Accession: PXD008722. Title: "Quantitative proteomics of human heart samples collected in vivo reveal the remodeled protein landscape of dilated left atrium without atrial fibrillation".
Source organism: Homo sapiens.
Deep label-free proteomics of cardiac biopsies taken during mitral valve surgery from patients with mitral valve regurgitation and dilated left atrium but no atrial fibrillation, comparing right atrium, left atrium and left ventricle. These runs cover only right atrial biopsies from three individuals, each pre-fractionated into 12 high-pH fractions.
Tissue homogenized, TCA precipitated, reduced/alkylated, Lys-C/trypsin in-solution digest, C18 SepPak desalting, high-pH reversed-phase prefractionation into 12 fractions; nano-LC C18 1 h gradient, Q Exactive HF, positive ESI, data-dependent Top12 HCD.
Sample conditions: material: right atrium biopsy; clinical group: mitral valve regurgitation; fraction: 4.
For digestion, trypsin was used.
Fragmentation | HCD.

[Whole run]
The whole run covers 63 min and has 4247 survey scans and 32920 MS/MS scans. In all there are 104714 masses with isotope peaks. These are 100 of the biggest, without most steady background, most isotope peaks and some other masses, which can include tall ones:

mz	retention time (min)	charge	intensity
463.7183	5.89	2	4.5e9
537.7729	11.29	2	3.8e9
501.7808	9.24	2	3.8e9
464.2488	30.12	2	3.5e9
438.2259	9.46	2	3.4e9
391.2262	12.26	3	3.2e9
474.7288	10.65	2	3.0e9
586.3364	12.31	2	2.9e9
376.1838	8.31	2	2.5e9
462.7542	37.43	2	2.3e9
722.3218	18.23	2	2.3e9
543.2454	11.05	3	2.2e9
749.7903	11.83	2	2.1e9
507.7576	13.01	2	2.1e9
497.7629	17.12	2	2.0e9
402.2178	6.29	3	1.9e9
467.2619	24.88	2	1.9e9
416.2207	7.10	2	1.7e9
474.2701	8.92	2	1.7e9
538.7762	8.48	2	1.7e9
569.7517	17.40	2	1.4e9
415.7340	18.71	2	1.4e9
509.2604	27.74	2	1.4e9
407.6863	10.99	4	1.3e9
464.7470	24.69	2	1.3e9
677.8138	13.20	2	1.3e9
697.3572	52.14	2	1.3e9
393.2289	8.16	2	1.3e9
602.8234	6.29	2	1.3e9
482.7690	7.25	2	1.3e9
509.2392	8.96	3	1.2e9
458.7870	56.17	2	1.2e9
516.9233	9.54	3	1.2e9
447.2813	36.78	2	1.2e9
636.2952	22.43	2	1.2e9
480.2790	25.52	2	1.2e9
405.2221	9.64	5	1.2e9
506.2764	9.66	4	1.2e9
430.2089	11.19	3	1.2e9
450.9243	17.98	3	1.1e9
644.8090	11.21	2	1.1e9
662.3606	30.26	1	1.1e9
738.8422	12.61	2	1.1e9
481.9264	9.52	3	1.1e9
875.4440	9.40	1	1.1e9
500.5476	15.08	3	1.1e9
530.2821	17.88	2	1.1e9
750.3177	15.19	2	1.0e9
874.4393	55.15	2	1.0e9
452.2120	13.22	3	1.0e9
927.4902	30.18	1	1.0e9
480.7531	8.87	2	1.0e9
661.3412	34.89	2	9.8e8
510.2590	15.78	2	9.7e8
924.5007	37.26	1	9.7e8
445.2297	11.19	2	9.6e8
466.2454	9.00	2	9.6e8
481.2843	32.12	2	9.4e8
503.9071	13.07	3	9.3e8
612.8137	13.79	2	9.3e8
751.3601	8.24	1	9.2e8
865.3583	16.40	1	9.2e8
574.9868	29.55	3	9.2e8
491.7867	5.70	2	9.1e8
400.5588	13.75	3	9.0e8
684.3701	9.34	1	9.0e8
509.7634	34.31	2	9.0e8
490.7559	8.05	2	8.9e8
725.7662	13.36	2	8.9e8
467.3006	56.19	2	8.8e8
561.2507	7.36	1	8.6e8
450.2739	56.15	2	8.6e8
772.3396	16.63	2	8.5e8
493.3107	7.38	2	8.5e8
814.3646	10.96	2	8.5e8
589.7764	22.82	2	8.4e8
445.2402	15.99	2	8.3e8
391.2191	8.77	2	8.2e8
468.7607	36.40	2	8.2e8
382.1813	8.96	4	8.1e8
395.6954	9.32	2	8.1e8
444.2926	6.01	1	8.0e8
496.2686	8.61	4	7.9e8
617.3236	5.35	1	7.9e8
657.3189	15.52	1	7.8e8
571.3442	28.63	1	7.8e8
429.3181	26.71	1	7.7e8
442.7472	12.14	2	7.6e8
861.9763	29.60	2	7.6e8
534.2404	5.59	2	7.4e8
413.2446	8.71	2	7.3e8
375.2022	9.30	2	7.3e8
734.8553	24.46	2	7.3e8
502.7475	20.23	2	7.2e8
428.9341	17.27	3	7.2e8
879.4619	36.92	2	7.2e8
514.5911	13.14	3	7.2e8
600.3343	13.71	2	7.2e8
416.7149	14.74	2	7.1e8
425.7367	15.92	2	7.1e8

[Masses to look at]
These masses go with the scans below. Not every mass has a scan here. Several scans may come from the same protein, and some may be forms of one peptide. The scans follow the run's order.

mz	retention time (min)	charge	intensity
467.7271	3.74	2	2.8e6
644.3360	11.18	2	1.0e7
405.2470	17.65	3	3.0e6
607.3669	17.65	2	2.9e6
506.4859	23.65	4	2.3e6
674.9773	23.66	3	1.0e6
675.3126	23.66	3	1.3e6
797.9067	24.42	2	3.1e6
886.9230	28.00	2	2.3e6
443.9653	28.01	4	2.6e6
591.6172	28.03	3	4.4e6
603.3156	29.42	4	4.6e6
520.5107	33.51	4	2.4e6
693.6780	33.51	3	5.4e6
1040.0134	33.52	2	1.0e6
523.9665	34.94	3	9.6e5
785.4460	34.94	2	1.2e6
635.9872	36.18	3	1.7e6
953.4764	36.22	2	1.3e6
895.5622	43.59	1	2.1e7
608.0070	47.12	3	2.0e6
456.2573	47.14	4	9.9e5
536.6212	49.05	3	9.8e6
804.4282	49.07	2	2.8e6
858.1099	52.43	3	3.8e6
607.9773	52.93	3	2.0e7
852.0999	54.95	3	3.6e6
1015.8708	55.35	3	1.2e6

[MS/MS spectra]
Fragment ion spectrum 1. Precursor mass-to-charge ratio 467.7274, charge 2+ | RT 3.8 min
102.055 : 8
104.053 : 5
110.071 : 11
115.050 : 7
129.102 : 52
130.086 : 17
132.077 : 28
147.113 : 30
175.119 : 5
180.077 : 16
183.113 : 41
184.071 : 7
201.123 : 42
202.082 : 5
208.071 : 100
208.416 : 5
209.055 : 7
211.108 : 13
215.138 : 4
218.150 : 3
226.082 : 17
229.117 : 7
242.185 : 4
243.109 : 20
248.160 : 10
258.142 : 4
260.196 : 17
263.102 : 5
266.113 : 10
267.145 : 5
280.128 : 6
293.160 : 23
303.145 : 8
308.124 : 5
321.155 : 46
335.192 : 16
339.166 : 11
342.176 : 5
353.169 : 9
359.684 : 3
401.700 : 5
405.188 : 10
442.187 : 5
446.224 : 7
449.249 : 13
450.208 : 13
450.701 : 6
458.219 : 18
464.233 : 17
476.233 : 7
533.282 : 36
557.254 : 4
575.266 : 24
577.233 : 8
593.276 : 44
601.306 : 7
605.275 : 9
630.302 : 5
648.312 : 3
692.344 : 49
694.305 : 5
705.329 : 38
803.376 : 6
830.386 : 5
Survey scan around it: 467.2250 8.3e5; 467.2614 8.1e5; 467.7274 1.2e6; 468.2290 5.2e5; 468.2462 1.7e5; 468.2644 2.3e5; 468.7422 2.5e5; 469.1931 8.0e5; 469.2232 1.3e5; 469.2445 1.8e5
Possible peptides:
#1 NQVEESTK (prob. 99%)
Fragment ions: 129.102 is y1-H2O, 692.344 is y6, 593.276 is y5, 147.113 is y1, 575.266 is y5-H2O, 243.109 is b2, 464.233 is y4, 130.086 is y1-NH3, 226.082 is b2-NH3, 335.192 is y3, 248.160 is y2, 102.055 is Imm-E, 446.224 is y4-H2O, 803.376 is y7-NH3, 401.700 is y7-H2O²⁺, 342.176 is b3

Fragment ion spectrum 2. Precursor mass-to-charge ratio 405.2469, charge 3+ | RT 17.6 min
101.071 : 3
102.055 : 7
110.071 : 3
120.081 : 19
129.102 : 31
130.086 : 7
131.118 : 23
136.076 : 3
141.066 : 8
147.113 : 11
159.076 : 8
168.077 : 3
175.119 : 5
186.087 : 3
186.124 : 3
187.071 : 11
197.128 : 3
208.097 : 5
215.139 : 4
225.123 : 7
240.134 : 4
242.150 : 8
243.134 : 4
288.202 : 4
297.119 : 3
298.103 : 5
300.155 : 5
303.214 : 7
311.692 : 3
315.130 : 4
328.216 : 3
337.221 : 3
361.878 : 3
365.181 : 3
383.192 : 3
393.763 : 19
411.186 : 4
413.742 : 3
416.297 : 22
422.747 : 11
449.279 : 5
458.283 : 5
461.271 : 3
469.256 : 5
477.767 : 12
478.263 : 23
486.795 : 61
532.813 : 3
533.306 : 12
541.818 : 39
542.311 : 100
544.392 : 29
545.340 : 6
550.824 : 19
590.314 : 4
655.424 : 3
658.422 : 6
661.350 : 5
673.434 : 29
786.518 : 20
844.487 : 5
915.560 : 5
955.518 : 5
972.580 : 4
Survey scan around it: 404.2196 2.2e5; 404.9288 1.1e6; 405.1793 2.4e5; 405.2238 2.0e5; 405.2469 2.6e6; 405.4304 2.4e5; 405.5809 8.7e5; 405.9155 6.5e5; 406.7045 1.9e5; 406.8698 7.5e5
Possible peptides:
#1 LQGELEKLRK (prob. 99%)
Fragment ions: 542.311 is y9-NH3²⁺, 486.795 is y8²⁺, 541.818 is y9-H2O²⁺, 129.102 is y1-H2O, 544.392 is y4, 673.434 is y5, 416.297 is y3, 786.518 is y6, 393.763 is y6²⁺, 550.824 is y9²⁺, 147.113 is y1, 187.071 is int GE, 242.150 is b2, 159.076 is int GE-CO, 225.123 is b2-NH3, 303.214 is y2, 130.086 is y1-NH3, 102.055 is Imm-E, 915.560 is y7, 300.155 is int GEL, 449.279 is y7-H2O²⁺, 458.283 is y7²⁺, 243.134 is int EL, 411.186 is b4-NH3, 215.139 is int EL-CO, 972.580 is y8, 315.130 is int QGE, 328.216 is y5-H2O²⁺, 655.424 is y5-H2O, 101.071 is Imm-Q, 337.221 is y5²⁺, 186.087 is int QG, 297.119 is int QGE-H2O

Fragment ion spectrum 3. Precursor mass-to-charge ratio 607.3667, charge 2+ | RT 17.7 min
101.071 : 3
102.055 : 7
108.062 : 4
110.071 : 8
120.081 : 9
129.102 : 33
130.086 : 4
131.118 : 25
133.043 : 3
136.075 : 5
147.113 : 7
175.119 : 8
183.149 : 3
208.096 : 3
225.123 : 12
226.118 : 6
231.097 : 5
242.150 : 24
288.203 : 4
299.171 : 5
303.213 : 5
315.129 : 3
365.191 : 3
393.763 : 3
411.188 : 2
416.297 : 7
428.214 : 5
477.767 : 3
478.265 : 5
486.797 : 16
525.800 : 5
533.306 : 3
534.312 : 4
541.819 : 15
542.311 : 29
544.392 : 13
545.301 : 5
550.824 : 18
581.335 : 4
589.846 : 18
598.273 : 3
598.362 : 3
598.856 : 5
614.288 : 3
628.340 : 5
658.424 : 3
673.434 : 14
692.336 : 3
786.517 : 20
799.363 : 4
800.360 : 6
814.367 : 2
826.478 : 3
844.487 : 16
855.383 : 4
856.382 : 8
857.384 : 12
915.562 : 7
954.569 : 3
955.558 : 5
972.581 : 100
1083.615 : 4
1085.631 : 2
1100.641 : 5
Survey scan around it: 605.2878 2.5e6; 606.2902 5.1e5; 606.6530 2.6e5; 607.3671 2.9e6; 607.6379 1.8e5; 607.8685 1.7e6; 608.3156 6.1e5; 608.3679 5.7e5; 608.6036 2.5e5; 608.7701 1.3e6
The same neutral mass as scan 2, at another charge and at about the same time. Recurring here: that scan's y4, y5, y6, y6²⁺, y7, y8, y8²⁺ and y9²⁺.
Possible peptides:
#1 LQGELEKLRK (prob. 99%)
Fragment ions: 972.581 is y8, 129.102 is y1-H2O, 542.311 is y9-NH3²⁺, 242.150 is b2, 786.517 is y6, 550.824 is y9²⁺, 486.797 is y8²⁺, 541.819 is y9-H2O²⁺, 673.434 is y5, 544.392 is y4, 225.123 is b2-NH3, 915.562 is y7, 416.297 is y3, 147.113 is y1, 102.055 is Imm-E, 525.800 is b9-NH3²⁺, 1100.641 is y9, 299.171 is b3, 955.558 is y8-NH3, 428.214 is b4, 303.213 is y2, 598.856 is parent-NH3²⁺, 130.086 is y1-NH3, 1083.615 is y9-NH3, 534.312 is b9²⁺, 954.569 is y8-H2O, 101.071 is Imm-Q, 598.362 is parent-H2O²⁺, 393.763 is y6²⁺, 315.129 is int QGE, 411.188 is b4-NH3

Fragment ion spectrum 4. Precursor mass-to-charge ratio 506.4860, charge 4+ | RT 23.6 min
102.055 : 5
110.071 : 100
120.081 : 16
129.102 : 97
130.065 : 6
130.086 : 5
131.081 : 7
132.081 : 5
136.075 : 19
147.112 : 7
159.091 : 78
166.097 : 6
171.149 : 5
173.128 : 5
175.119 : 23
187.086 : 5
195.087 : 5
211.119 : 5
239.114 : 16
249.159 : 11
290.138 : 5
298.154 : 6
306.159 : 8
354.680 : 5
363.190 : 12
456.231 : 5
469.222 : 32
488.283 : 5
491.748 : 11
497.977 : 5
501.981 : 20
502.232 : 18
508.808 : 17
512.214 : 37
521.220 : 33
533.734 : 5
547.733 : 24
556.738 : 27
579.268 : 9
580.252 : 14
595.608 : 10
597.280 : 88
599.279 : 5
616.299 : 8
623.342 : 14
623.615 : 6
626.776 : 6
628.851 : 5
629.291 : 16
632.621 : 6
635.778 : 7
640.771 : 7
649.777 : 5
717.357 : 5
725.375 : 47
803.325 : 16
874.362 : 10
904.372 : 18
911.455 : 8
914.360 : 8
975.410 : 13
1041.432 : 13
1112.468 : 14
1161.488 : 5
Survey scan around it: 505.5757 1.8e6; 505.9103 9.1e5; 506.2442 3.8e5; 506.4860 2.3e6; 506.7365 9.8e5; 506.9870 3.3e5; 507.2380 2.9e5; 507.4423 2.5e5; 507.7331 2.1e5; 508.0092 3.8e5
Possible peptides:
#1 HTGGGRESGSDAWKQYMR (prob. 99%)
Fragment ions: 110.071 is Imm-H, 597.280 is y4, 159.091 is Imm-W, 725.375 is y5, 512.214 is b11-H2O²⁺, 521.220 is b11²⁺, 469.222 is y3, 556.738 is b12²⁺, 547.733 is b12-H2O²⁺, 175.119 is y1, 501.981 is parent-H2O⁴⁺, 136.075 is Imm-Y, 502.232 is parent-NH3⁴⁺, 239.114 is b2, 629.291 is y17³⁺, 580.252 is y4-NH3, 1112.468 is b12, 1041.432 is b11, 363.190 is y5²⁺, 491.748 is y7²⁺, 595.608 is y16³⁺, 579.268 is y4-H2O, 306.159 is y2, 911.455 is y6, 640.771 is b13-H2O²⁺, 456.231 is y6²⁺, 102.055 is Imm-E, 649.777 is b13²⁺, 211.119 is a2, 354.680 is y5-NH3²⁺

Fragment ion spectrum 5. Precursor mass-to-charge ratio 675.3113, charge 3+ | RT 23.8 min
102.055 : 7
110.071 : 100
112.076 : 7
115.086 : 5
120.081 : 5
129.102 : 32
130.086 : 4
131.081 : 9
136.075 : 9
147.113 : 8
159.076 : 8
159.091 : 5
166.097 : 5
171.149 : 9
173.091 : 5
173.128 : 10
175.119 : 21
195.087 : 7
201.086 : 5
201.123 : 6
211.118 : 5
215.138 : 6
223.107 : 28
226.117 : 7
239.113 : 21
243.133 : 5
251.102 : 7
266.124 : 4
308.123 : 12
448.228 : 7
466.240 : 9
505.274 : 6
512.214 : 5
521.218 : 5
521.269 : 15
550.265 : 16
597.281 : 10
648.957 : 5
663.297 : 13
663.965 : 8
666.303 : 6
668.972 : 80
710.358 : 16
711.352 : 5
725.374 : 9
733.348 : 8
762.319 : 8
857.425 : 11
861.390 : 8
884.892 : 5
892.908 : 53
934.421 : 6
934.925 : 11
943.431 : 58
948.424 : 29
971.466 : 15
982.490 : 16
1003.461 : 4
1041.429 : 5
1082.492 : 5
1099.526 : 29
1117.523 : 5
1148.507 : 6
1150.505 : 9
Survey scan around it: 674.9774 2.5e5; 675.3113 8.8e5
Possible peptides:
#1 HTGGGRESGSDAWKQYMR isolated at M+1 (prob. 85%)
#2 none of these (prob. 15%)
Fragment ions: 110.071 is Imm-H, 668.972 is parent-H2O³⁺, 943.431 is y17²⁺, 892.908 is y16²⁺, 239.113 is b2, 175.119 is y1, 982.490 is y7, 934.925 is y17-NH3²⁺, 597.281 is y4, 136.075 is Imm-Y, 725.374 is y5, 131.081 is int TG-CO, 159.076 is int TG, 102.055 is Imm-E, 934.421 is y17-H2O²⁺, 159.091 is Imm-W, 512.214 is b11-H2O²⁺, 521.218 is b11²⁺, 211.118 is a2, 1041.429 is b11

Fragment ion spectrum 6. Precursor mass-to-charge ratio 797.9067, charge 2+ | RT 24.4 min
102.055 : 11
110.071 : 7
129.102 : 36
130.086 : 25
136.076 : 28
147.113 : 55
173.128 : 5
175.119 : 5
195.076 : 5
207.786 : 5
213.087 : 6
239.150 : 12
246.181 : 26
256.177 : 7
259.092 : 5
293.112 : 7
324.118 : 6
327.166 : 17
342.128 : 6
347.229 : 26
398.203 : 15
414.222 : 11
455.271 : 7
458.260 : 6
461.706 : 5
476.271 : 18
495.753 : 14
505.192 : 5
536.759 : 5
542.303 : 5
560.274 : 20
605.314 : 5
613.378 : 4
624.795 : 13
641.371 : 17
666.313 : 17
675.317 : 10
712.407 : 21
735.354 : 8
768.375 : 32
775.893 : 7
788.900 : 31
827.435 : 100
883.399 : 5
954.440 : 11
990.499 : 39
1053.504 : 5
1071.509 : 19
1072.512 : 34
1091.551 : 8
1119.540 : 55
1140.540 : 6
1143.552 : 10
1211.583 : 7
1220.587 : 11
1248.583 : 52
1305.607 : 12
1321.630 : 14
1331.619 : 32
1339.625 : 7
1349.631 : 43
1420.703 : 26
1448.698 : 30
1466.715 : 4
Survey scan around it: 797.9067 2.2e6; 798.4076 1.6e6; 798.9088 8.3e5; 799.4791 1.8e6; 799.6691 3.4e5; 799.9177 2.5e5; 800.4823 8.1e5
Possible peptides:
#1 VRQASVADYEETVK (prob. 99%)
Fragment ions: 827.435 is b8, 147.113 is y1, 1119.540 is b10, 1248.583 is b11, 1349.631 is b12, 990.499 is b9, 129.102 is y1-H2O, 768.375 is y6, 1331.619 is b12-H2O, 788.900 is parent-H2O²⁺, 1448.698 is b13, 136.076 is Imm-Y, 246.181 is y2, 347.229 is y3, 1420.703 is a13, 130.086 is y1-NH3, 712.407 is b7, 560.274 is b10²⁺, 476.271 is y4, 641.371 is b6, 666.313 is b12-H2O²⁺, 1321.630 is y12-H2O, 495.753 is b9²⁺, 624.795 is b11²⁺, 239.150 is b2-NH3, 102.055 is Imm-E, 1220.587 is a11, 414.222 is b8²⁺, 954.440 is y8, 675.317 is b12²⁺, 1091.551 is a10, 1339.625 is y12, 256.177 is b2, 293.112 is int YE, 455.271 is b4, 1211.583 is y11, 1140.540 is y10, 458.260 is y4-H2O, 605.314 is y5, 883.399 is y7, 259.092 is int EE, 542.303 is b5, 1053.504 is y9, 613.378 is a6

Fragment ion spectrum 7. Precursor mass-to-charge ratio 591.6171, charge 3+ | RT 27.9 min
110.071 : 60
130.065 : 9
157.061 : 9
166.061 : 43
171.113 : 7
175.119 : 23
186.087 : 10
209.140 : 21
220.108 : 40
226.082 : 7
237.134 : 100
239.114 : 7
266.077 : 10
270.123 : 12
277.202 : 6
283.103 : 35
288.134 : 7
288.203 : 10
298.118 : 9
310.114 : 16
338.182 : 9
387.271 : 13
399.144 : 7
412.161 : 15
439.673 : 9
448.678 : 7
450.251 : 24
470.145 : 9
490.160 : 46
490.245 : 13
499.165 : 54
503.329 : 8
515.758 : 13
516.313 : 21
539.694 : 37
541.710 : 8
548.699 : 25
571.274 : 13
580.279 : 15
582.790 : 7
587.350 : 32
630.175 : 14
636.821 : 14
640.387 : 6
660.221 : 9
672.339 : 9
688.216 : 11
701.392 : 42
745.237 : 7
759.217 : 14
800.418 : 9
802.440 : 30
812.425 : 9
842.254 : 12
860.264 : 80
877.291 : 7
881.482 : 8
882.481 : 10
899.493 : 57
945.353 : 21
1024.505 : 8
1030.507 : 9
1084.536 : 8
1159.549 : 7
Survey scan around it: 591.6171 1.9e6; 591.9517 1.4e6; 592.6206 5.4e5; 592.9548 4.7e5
Possible peptides:
#1 EWNALETEC(+57.02)HSLKR (prob. 99%)
Fragment ions: 110.071 is Imm-H, 175.119 is y1, 580.279 is y9²⁺, 412.161 is b3-H2O, 636.821 is y10²⁺, 571.274 is y9-H2O²⁺, 515.758 is y8²⁺, 298.118 is b2-H2O, 1030.507 is y8, 800.418 is y6, 672.339 is y11²⁺, 503.329 is y4, 288.134 is a2, 1159.549 is y9, 640.387 is y5

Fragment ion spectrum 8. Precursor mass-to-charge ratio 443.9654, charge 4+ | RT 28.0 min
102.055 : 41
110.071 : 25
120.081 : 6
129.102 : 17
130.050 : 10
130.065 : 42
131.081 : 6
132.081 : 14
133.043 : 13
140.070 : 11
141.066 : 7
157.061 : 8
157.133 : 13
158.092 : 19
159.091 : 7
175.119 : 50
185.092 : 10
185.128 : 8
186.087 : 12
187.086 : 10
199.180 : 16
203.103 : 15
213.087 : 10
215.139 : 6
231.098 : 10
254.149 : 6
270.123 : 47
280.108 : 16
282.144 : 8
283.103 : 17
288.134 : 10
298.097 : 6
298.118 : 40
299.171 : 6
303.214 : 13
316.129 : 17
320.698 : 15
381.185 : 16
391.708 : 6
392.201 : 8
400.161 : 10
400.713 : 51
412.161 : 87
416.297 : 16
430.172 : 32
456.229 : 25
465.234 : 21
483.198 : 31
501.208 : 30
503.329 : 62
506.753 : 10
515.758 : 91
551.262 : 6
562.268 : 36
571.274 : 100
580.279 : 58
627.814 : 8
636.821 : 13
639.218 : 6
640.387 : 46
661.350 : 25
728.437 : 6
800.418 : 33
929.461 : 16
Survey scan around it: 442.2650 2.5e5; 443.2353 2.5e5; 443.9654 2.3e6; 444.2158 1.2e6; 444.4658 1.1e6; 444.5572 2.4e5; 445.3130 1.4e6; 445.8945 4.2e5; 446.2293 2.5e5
Same neutral mass as scan 7, at another charge and at about the same time. The peaks in common include that scan's y1, y4, y5, y6, y8²⁺, y9²⁺ and y10²⁺.
Possible peptides:
#1 EWNALETEC(+57.02)HSLKR (prob. 99%)
Fragment ions: 571.274 is y9-H2O²⁺, 515.758 is y8²⁺, 412.161 is b3-H2O, 503.329 is y4, 580.279 is y9²⁺, 400.713 is y6²⁺, 175.119 is y1, 640.387 is y5, 102.055 is a1, 298.118 is b2-H2O, 800.418 is y6, 430.172 is b3, 483.198 is b4-H2O, 501.208 is b4, 456.229 is y7-H2O²⁺, 110.071 is Imm-H, 465.234 is y7²⁺, 158.092 is y1-NH3, 316.129 is b2, 416.297 is y3, 929.461 is y7, 320.698 is y5²⁺, 203.103 is int ET-CO, 636.821 is y10²⁺, 303.214 is y2, 133.043 is Imm-C(cam), 157.133 is int AL-CO, 186.087 is int NA, 506.753 is y8-H2O²⁺, 213.087 is int ET-H2O, 231.098 is int ET, 288.134 is a2, 392.201 is y6-NH3²⁺, 185.128 is int AL, 627.814 is y10-H2O²⁺, 159.091 is Imm-W, 298.097 is int C(+57.02)H, 391.708 is y6-H2O²⁺, 299.171 is int NAL

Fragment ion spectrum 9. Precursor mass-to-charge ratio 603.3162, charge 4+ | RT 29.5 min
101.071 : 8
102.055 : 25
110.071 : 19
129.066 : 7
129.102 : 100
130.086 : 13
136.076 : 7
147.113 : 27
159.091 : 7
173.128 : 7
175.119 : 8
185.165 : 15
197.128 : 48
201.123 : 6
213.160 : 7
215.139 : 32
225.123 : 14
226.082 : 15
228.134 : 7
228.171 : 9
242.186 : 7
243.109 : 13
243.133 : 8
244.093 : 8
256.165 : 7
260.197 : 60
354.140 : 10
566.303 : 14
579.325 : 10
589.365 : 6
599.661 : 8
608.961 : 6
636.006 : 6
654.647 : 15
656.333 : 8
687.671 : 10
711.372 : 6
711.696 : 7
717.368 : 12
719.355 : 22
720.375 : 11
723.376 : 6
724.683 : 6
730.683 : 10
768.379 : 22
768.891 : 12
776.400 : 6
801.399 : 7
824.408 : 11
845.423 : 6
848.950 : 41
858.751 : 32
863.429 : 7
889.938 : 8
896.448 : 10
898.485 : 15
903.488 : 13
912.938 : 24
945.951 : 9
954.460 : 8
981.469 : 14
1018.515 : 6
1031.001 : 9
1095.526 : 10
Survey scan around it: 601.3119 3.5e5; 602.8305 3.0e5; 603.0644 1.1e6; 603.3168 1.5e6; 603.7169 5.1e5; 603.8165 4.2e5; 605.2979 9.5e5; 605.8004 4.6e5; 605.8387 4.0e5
Possible peptides:
#1 ELENQVGSLKEQHLRDSADLK isolated at M+1 (prob. 90%)
Fragment ions: 129.102 is y1-H2O, 260.197 is y2, 848.950 is y15²⁺, 215.139 is a2, 147.113 is y1, 102.055 is a1, 110.071 is Imm-H, 898.485 is y16²⁺, 225.123 is b2-H2O, 566.303 is y15³⁺, 130.086 is y1-NH3, 720.375 is y12²⁺, 243.133 is b2, 656.333 is y11²⁺, 101.071 is Imm-Q, 242.186 is y2-H2O, 711.372 is y12-H2O²⁺

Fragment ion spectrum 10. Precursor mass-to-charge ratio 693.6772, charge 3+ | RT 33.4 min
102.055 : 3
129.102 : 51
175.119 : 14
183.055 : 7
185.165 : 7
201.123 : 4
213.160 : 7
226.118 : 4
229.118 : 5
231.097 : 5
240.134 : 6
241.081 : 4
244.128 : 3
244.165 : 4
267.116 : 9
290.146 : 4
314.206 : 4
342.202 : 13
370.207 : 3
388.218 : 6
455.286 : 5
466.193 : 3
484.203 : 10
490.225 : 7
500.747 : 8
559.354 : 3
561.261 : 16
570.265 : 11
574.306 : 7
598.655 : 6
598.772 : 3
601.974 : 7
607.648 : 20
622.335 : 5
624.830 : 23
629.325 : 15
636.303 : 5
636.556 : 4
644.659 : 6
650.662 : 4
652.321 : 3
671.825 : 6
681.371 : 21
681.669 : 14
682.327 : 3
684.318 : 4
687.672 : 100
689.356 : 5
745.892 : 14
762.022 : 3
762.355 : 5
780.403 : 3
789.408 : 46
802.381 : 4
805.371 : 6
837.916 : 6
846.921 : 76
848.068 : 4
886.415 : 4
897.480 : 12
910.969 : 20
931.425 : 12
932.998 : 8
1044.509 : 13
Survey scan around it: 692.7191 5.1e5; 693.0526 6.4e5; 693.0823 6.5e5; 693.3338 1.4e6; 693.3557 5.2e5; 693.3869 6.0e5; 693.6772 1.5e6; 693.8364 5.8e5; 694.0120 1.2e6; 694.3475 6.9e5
Possible peptides:
#1 EEKDSEITSTRDELLSAR (prob. 99%)
Fragment ions: 687.672 is parent-H2O³⁺, 846.921 is y15²⁺, 789.408 is y14²⁺, 624.830 is y11²⁺, 681.371 is y12²⁺, 607.648 is y16³⁺, 910.969 is y16²⁺, 745.892 is y13²⁺, 175.119 is y1, 484.203 is b4-H2O, 574.306 is y10²⁺, 837.916 is y15-H2O²⁺, 231.097 is a2, 201.123 is int LS, 650.662 is y17³⁺, 314.206 is int LLS, 241.081 is b2-H2O, 780.403 is y14-H2O²⁺, 559.354 is y5, 102.055 is a1, 244.128 is int KD

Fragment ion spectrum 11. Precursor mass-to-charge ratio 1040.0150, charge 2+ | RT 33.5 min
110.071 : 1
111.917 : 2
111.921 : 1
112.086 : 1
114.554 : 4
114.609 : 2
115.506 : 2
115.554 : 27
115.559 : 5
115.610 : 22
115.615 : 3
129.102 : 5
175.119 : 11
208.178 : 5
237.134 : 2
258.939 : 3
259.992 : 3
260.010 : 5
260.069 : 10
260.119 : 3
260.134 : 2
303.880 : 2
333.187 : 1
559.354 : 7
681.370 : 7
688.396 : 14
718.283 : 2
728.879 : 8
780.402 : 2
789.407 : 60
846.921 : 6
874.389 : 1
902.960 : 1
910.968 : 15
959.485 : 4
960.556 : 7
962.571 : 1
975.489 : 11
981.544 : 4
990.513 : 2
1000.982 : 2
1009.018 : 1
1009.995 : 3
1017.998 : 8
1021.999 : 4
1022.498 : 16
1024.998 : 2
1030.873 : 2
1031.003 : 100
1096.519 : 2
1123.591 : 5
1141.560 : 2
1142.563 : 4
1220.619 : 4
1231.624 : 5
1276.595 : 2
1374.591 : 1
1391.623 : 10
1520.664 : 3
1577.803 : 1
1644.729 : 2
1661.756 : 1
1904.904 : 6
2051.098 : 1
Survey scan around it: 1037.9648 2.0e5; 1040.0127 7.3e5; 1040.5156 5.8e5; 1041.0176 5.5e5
The same neutral mass as scan 10, in a different charge state and at about the same time. Recurring here: scan 10's y1, y5, y12²⁺, y14²⁺, y15²⁺ and y16²⁺.
Possible peptides:
#1 EEKDSEITSTRDELLSAR (prob. 99%)
Fragment ions: 1031.003 is parent-H2O²⁺, 789.407 is y14²⁺, 910.968 is y16²⁺, 688.396 is y6, 175.119 is y1, 975.489 is y17²⁺, 1391.623 is b12, 681.370 is y12²⁺, 559.354 is y5, 1904.904 is b17, 846.921 is y15²⁺, 1231.624 is y11-NH3, 1520.664 is b13, 1276.595 is b11, 780.402 is y14-H2O²⁺, 718.283 is b6, 1577.803 is y14, 112.086 is Imm-R-NH3, 333.187 is y3, 1374.591 is b12-NH3

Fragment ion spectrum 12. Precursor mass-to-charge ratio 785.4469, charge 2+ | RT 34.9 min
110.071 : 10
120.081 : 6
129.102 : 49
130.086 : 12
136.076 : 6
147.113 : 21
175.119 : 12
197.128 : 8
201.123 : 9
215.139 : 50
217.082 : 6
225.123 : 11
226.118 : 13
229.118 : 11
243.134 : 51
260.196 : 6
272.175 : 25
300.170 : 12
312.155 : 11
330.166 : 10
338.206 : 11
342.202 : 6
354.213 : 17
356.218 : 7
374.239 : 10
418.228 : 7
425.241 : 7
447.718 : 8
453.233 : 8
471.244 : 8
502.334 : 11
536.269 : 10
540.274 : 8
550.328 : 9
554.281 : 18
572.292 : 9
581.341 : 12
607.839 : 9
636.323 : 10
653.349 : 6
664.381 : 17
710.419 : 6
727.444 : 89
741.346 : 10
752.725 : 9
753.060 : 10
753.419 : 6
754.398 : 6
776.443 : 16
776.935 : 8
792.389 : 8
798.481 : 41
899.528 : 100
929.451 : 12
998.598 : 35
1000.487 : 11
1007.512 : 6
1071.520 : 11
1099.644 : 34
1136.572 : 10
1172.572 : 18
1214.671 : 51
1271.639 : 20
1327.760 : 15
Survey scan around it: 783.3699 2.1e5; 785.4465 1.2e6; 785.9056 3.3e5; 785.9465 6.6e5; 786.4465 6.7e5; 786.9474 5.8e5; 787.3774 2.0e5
Possible peptides:
#1 ELLDTVTAPQKNLK (prob. 99%)
Fragment ions: 899.528 is y8, 727.444 is y6, 243.134 is b2, 1214.671 is y11, 215.139 is a2, 129.102 is y1-H2O, 798.481 is y7, 998.598 is y9, 1099.644 is y10, 147.113 is y1, 554.281 is b5-H2O, 354.213 is int PQK, 664.381 is y12²⁺, 776.443 is parent-H2O²⁺, 1327.760 is y12, 226.118 is int PQ, 130.086 is y1-NH3, 581.341 is int PQKNL, 312.155 is int LDT-H2O, 229.118 is int LD, 225.123 is b2-H2O, 502.334 is y4, 338.206 is b3-H2O, 330.166 is int LDT, 374.239 is y3, 572.292 is b5, 607.839 is y11²⁺, 201.123 is int TV, 550.328 is y10²⁺, 471.244 is b4, 776.935 is parent-NH3²⁺, 453.233 is b4-H2O, 356.218 is b3, 260.196 is y2, 710.419 is y6-NH3, 217.082 is int DT, 754.398 is b7-H2O, 342.202 is int LLD, 653.349 is b6-H2O

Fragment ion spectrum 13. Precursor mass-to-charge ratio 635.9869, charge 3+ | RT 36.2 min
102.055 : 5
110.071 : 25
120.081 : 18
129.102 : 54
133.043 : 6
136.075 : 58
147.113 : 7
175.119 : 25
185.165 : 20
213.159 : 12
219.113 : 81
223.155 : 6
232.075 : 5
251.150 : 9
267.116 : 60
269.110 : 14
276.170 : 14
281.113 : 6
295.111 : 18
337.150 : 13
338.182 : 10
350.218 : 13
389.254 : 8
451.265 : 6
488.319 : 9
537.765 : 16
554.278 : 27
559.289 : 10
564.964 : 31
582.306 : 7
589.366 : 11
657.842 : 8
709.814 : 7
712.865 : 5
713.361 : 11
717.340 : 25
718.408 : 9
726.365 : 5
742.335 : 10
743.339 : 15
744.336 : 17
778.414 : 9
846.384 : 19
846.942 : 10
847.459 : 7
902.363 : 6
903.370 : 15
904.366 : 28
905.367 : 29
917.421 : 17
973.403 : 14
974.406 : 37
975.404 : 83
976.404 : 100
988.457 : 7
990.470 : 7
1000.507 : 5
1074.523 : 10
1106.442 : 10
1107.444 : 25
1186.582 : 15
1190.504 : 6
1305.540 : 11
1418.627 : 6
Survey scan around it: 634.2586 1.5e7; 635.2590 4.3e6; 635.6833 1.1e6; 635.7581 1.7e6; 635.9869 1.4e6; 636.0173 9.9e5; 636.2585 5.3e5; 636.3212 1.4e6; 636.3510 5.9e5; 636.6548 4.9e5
Possible peptides:
#1 FKIVLDSDAAEYGGHQR (prob. 99%)
Fragment ions: 136.075 is Imm-Y, 554.278 is y5, 110.071 is Imm-H, 717.340 is y6, 175.119 is y1, 846.384 is y7, 120.081 is Imm-F, 917.421 is y8, 276.170 is b2, 1305.540 is y12, 488.319 is b4, 389.254 is b3, 709.814 is y13²⁺, 988.457 is y9, 1418.627 is y13, 102.055 is Imm-E

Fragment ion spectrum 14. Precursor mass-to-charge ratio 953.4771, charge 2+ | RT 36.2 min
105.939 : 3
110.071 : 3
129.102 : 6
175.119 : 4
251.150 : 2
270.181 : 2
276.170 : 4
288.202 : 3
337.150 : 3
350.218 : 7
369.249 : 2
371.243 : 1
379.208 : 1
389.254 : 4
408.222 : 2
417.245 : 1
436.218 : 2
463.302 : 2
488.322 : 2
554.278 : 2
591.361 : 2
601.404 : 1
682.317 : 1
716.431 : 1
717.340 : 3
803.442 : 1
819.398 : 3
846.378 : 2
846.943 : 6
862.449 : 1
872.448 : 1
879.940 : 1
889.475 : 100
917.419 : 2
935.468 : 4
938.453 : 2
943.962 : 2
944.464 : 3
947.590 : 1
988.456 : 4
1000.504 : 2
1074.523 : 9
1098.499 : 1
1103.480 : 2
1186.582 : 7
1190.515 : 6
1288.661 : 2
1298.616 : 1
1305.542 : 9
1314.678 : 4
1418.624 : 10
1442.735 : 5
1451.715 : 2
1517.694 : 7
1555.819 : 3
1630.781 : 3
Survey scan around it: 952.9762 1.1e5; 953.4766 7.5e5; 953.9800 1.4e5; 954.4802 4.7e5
The same neutral mass as scan 13, in a different charge state and at about the same time. The peaks in common include that scan's y1, y5, y6, y7, y8, y9, y12 and y13.
Possible peptides:
#1 FKIVLDSDAAEYGGHQR (prob. 99%)
Fragment ions: 1418.624 is y13, 1305.542 is y12, 1517.694 is y14, 1190.515 is y11, 276.170 is b2, 988.456 is y9, 175.119 is y1, 389.254 is b3, 1630.781 is y15, 944.464 is parent-H2O²⁺, 110.071 is Imm-H, 717.340 is y6, 1103.480 is y10, 488.322 is b4, 917.419 is y8, 846.378 is y7, 554.278 is y5, 601.404 is b5, 716.431 is b6, 879.940 is y16²⁺, 371.243 is b3-H2O

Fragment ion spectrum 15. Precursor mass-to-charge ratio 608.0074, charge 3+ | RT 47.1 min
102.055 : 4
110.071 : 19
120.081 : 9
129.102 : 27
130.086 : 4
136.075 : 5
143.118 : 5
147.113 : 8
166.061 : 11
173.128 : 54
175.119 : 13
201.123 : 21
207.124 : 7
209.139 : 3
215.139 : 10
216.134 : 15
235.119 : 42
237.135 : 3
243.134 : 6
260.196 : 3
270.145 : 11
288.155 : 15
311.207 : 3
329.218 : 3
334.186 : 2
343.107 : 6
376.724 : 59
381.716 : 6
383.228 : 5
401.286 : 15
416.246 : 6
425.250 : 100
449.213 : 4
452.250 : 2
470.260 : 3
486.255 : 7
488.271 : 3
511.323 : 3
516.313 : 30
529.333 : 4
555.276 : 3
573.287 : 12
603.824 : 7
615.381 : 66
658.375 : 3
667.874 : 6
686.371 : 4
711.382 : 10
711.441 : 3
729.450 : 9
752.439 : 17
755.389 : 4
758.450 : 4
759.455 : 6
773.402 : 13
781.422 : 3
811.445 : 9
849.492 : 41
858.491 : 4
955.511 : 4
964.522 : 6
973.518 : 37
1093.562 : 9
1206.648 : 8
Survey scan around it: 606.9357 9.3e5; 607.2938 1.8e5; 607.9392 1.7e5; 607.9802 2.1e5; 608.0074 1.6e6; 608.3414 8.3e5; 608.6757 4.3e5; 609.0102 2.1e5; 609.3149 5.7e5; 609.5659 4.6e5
Possible peptides:
#1 SLSLSKLEDPHVDIIR (prob. 99%)
Fragment ions: 425.250 is y7²⁺, 615.381 is y5, 376.724 is y6²⁺, 173.128 is a2, 235.119 is int PH, 849.492 is y7, 973.518 is b9, 516.313 is y4, 201.123 is b2, 110.071 is Imm-H, 752.439 is y6, 401.286 is y3, 288.155 is b3, 216.134 is int SK, 175.119 is y1, 270.145 is b3-H2O, 215.139 is int LE-CO, 811.445 is y14²⁺, 1093.562 is y9, 729.450 is b7, 1206.648 is y10, 603.824 is y10²⁺, 207.124 is int PH-CO, 486.255 is int KLED, 243.134 is int LE, 667.874 is y11²⁺, 964.522 is y8, 416.246 is y7-H2O²⁺, 383.228 is b4-H2O, 955.511 is b9-H2O, 102.055 is Imm-E, 858.491 is b8, 449.213 is int DPHV, 237.135 is int HV, 711.441 is b7-H2O, 470.260 is b5-H2O, 329.218 is int LSK, 209.139 is int HV-CO, 311.207 is int LSK-H2O, 488.271 is b5, 334.186 is int PHV

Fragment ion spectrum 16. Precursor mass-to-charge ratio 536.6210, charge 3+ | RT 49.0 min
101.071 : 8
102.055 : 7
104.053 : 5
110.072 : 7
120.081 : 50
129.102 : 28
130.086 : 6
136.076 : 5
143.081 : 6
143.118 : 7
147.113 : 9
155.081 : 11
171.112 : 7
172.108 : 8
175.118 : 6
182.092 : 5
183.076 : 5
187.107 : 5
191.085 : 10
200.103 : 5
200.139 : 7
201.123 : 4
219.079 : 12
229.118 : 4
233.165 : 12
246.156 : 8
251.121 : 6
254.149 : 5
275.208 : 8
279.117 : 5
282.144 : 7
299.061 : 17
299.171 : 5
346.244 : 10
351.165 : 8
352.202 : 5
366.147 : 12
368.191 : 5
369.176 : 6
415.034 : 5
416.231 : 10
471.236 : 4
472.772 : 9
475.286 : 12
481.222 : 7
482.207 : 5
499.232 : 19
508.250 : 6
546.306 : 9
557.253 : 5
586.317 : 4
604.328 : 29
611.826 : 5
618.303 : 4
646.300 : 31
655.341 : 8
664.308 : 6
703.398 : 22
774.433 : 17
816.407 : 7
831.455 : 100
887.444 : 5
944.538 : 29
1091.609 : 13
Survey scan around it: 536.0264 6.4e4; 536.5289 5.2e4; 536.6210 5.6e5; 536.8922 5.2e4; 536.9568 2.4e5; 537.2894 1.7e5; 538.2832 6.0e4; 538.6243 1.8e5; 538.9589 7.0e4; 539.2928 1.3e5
Possible peptides:
#1 QAVSMFLGAVEEAKK (prob. 99%)
Fragment ions: 831.455 is y8, 120.081 is Imm-F, 646.300 is b6-H2O, 944.538 is y9, 604.328 is y5, 129.102 is y1-H2O, 703.398 is y6, 499.232 is b5-H2O, 774.433 is y7, 1091.609 is y10, 366.147 is int SMF, 475.286 is y4, 219.079 is int SM, 416.231 is y8²⁺, 191.085 is int SM-CO, 346.244 is y3, 147.113 is y1, 546.306 is y10²⁺, 472.772 is y9²⁺, 101.071 is a1, 172.108 is a2, 275.208 is y2, 655.341 is y12²⁺, 102.055 is Imm-E, 171.112 is int AV, 143.118 is int AV-CO, 816.407 is b8-H2O, 200.139 is int AK, 282.144 is b3-NH3, 664.308 is b6, 251.121 is int MF-CO, 369.176 is b4-NH3, 130.086 is y1-NH3, 200.103 is b2, 299.171 is b3, 887.444 is b9-H2O, 611.826 is y11²⁺, 368.191 is b4-H2O, 279.117 is int MF, 183.076 is b2-NH3, 187.107 is int VS, 104.053 is Imm-M, 352.202 is y6²⁺, 182.092 is b2-H2O, 586.317 is y5-H2O, 229.118 is int VE, 201.123 is int VE-CO

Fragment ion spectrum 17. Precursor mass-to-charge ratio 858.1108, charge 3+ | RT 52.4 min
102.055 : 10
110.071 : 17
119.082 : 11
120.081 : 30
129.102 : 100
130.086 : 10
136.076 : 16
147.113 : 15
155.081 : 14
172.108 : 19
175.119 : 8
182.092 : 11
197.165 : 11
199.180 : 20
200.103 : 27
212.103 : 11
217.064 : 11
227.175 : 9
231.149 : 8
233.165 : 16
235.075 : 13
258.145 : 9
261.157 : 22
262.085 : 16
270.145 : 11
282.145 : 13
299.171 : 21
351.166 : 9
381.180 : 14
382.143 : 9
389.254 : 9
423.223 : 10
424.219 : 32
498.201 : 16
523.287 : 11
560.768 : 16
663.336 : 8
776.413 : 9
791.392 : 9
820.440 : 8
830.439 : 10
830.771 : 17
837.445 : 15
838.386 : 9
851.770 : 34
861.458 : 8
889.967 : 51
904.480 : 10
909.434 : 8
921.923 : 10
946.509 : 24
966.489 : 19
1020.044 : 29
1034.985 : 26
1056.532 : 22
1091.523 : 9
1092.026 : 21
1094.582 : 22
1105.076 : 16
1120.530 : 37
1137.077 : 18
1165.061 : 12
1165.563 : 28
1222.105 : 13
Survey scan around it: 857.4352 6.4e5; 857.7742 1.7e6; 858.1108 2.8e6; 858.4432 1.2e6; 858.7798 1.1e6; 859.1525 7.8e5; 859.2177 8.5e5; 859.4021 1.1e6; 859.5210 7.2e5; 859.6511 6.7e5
Possible peptides:
#1 QAVSM(+15.99)FLGAVEEAKKEGGTVVYGGK isolated at M+1 (prob. 99%)
Fragment ions: 129.102 is y1-H2O, 889.967 is y18²⁺, 851.770 is parent-H2O³⁺, 424.219 is y4, 120.081 is Imm-F, 1020.044 is y20²⁺, 200.103 is b2, 946.509 is y19²⁺, 261.157 is y3, 1094.582 is y11, 299.171 is b3, 172.108 is a2, 966.489 is y10, 1137.077 is y22²⁺, 1105.076 is y22-CH4SO²⁺, 136.076 is Imm-Y, 147.113 is y1, 837.445 is y9, 282.145 is b3-NH3, 235.075 is int SM(+15.99), 182.092 is b2-H2O, 217.064 is int SM(+15.99)-H2O, 523.287 is y5, 130.086 is y1-NH3, 102.055 is Imm-E, 382.143 is int SM(+15.99)F, 258.145 is int KE, 861.458 is y17²⁺

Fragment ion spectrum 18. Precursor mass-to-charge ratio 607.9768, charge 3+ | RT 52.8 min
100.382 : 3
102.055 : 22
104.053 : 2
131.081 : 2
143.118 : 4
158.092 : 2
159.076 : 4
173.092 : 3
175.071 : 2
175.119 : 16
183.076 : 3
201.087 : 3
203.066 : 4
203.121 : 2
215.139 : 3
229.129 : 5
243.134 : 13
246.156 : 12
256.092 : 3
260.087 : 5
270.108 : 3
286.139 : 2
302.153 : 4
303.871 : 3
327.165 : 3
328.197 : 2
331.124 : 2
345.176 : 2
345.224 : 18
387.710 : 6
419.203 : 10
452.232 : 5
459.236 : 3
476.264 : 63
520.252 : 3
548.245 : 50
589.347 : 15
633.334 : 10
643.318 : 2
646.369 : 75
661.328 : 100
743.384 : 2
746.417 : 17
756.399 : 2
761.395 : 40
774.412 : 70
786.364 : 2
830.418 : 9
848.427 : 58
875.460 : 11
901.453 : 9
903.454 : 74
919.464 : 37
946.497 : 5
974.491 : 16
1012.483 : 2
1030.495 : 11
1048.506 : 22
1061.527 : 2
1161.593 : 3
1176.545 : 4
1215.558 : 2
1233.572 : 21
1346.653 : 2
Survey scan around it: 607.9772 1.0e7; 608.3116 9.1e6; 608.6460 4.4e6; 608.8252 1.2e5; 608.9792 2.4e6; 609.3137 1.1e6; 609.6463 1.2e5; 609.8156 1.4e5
Possible peptides:
#1 RFDEILEASDGIMVAR (prob. 99%)
Fragment ions: 661.328 is b5, 646.369 is y6, 903.454 is b7, 774.412 is b6, 476.264 is y4, 848.427 is y8, 548.245 is b4, 761.395 is y7, 919.464 is y9, 1048.506 is y10, 102.055 is Imm-E, 1233.572 is b11, 345.224 is y3, 746.417 is a6, 974.491 is b8, 175.119 is y1, 589.347 is y5, 243.134 is int EI, 246.156 is y2, 875.460 is a7, 1030.495 is y10-H2O, 633.334 is a5, 419.203 is b3, 901.453 is y9-H2O, 830.418 is y8-H2O, 387.710 is b6²⁺, 260.087 is int SDG, 452.232 is b7²⁺, 946.497 is a8, 229.129 is y2-NH3, 1176.545 is b10, 159.076 is int AS, 302.153 is int GIM, 203.066 is int SD, 215.139 is int EI-CO, 1161.593 is y11, 520.252 is a4, 459.236 is y4-NH3, 173.092 is int EA-CO, 201.087 is int EA, 183.076 is int EA-H2O, 1346.653 is b12, 104.053 is Imm-M, 1061.527 is b9, 175.071 is int SD-CO, 331.124 is int ASDG, 756.399 is b6-H2O, 643.318 is b5-H2O, 286.139 is int DGI, 158.092 is y1-NH3, 328.197 is y3-NH3, 1215.558 is b11-H2O, 131.081 is int AS-CO, 743.384 is y7-H2O

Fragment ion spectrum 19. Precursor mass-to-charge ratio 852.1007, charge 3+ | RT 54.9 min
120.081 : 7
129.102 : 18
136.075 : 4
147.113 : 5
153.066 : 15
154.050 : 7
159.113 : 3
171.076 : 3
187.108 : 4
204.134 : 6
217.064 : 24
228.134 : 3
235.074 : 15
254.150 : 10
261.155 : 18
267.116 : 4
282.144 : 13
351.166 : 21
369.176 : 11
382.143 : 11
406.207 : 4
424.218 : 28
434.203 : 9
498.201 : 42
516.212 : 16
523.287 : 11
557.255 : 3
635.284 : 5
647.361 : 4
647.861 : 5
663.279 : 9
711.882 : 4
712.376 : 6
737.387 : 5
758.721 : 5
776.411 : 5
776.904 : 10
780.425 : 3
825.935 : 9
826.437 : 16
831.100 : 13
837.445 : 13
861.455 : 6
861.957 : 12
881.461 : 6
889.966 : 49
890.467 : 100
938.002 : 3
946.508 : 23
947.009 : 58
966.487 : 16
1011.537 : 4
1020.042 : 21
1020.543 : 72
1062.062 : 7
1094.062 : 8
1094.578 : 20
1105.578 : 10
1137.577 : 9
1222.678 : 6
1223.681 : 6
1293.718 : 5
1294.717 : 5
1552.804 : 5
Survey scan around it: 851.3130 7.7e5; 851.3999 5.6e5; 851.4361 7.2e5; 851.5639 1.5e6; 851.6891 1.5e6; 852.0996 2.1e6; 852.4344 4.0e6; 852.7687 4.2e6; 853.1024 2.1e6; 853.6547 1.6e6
Possible peptides:
#1 (-17.03)-QAVSM(+15.99)FLGAVEEAKKEGGTVVYGGK (prob. 99%)
Fragment ions: 890.467 is y18²⁺ M+1, 889.966 is y18²⁺, 498.201 is b5-H2O, 424.218 is y4, 217.064 is int SM(+15.99)-H2O, 946.508 is y19²⁺, 351.166 is b4-H2O, 1020.042 is y20²⁺, 1094.578 is y11, 129.102 is y1-H2O, 261.155 is y3, 826.437 is y16²⁺ M+1, 516.212 is b5, 966.487 is y10, 235.074 is int SM(+15.99), 837.445 is y9, 282.144 is b3, 861.957 is y17²⁺ M+1, 369.176 is b4, 523.287 is y5, 382.143 is int SM(+15.99)F, 254.150 is a3, 663.279 is b6, 825.935 is y16²⁺, 120.081 is Imm-F, 1223.681 is y12 M+1, 881.461 is y18-NH3²⁺, 861.455 is y17²⁺, 204.134 is y2, 1222.678 is y12, 635.284 is a6, 647.861 is y13²⁺ M+1, 1294.717 is y13 M+1, 147.113 is y1, 1293.718 is y13, 1011.537 is y20-NH3²⁺, 136.075 is Imm-Y, 406.207 is y4-H2O, 647.361 is y13²⁺, 711.882 is y14²⁺, 187.108 is y2-NH3, 780.425 is y8, 228.134 is int GAV, 938.002 is y19-NH3²⁺

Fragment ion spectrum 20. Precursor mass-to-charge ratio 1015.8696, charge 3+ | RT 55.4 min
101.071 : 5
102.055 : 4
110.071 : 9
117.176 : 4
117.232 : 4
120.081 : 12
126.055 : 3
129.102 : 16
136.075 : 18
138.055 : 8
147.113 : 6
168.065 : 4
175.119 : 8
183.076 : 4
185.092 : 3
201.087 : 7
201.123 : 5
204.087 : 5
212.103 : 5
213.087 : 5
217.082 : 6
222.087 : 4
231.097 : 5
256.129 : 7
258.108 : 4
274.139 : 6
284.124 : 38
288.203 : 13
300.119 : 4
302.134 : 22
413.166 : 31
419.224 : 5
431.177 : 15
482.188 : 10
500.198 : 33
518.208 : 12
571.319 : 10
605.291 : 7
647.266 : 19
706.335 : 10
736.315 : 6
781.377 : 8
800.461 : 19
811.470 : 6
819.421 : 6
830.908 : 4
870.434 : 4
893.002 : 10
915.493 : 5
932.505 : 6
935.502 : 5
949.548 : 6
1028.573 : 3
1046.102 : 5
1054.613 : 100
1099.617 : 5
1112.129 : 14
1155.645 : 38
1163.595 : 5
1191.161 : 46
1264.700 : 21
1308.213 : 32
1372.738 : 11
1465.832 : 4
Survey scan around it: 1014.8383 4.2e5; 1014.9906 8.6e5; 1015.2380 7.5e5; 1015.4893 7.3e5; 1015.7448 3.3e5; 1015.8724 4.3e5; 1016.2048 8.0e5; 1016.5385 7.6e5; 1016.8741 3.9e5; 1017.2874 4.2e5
Possible peptides:
#1 (+27.99)-TATESFASDPILYRPVAVALDTKGPEIR (prob. 90%)
Fragment ions: 1054.613 is y19²⁺, 1191.161 is y22²⁺, 1155.645 is y21²⁺, 284.124 is b3-H2O, 500.198 is b5-H2O, 1308.213 is y24²⁺, 413.166 is b4-H2O, 302.134 is b3, 1264.700 is y23²⁺, 800.461 is y7, 647.266 is b6-H2O, 136.075 is Imm-Y, 431.177 is b4, 1112.129 is y20²⁺, 288.203 is y2, 518.208 is b5, 120.081 is Imm-F, 1372.738 is y25²⁺, 893.002 is y16²⁺, 571.319 is y5, 175.119 is y1, 201.087 is b2, 949.548 is y17²⁺, 274.139 is a3, 217.082 is int ES, 736.315 is b7, 811.470 is y15²⁺, 213.087 is int DP, 915.493 is y8, 1046.102 is y19-NH3²⁺, 231.097 is int TE, 1099.617 is y10, 183.076 is b2-H2O, 1465.832 is y14, 300.119 is int SDP, 102.055 is a1, 1028.573 is y9, 185.092 is int DP-CO

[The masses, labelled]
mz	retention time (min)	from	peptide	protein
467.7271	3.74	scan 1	NQVEESTK	SLMAP
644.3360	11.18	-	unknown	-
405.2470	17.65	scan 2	LQGELEKLRK	SLMAP
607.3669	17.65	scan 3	LQGELEKLRK	SLMAP
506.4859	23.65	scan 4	HTGGGRESGSDAWKQYMR	ALDH7A1
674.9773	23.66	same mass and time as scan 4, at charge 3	HTGGGRESGSDAWKQYMR	ALDH7A1
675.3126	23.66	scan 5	HTGGGRESGSDAWKQYMR isolated at M+1	ALDH7A1
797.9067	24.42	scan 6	VRQASVADYEETVK	ALDH7A1
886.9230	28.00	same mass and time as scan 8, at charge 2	EWNALETEC(+57.02)HSLKR	SLMAP
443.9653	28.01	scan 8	EWNALETEC(+57.02)HSLKR	SLMAP
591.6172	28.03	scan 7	EWNALETEC(+57.02)HSLKR	SLMAP
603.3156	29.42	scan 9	ELENQVGSLKEQHLRDSADLK isolated at M+1	SLMAP
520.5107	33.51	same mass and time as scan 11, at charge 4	EEKDSEITSTRDELLSAR	SLMAP
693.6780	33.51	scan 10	EEKDSEITSTRDELLSAR	SLMAP
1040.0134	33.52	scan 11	EEKDSEITSTRDELLSAR	SLMAP
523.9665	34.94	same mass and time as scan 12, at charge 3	ELLDTVTAPQKNLK	SERPINF1
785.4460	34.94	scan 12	ELLDTVTAPQKNLK	SERPINF1
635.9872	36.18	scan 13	FKIVLDSDAAEYGGHQR	GBE1
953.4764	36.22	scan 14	FKIVLDSDAAEYGGHQR	GBE1
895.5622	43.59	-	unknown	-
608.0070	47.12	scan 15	SLSLSKLEDPHVDIIR	TMEM43
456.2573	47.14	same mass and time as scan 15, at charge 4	SLSLSKLEDPHVDIIR	TMEM43
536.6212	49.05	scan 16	QAVSMFLGAVEEAKK	ALDH7A1
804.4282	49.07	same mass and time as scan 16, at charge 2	QAVSMFLGAVEEAKK	ALDH7A1
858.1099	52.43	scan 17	QAVSM(+15.99)FLGAVEEAKKEGGTVVYGGK isolated at M+1	ALDH7A1
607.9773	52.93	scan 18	RFDEILEASDGIMVAR	PKM
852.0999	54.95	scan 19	(-17.03)-QAVSM(+15.99)FLGAVEEAKKEGGTVVYGGK	ALDH7A1
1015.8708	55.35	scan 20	(+27.99)-TATESFASDPILYRPVAVALDTKGPEIR	PKM

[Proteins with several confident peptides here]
- Scans 1, 2, 3, 7, 8, 9, 10 and 11: 5 peptides of Sarcolemmal membrane-associated protein (SLMAP, Q14BN4). These scans cover residues 536-543, 564-581, 655-678 and 717-737 of its 828 residues.
- Scans 4, 5, 6, 16, 17 and 19: 4 peptides of Alpha-aminoadipic semialdehyde dehydrogenase (ALDH7A1, P49419). These scans cover residues 80-93, 376-400 and 501-518 of its 539 residues.
- Scans 18 and 20: 2 peptides of Pyruvate kinase PKM (PKM, P14618). These scans cover residues 93-120 and 279-294 of its 531 residues.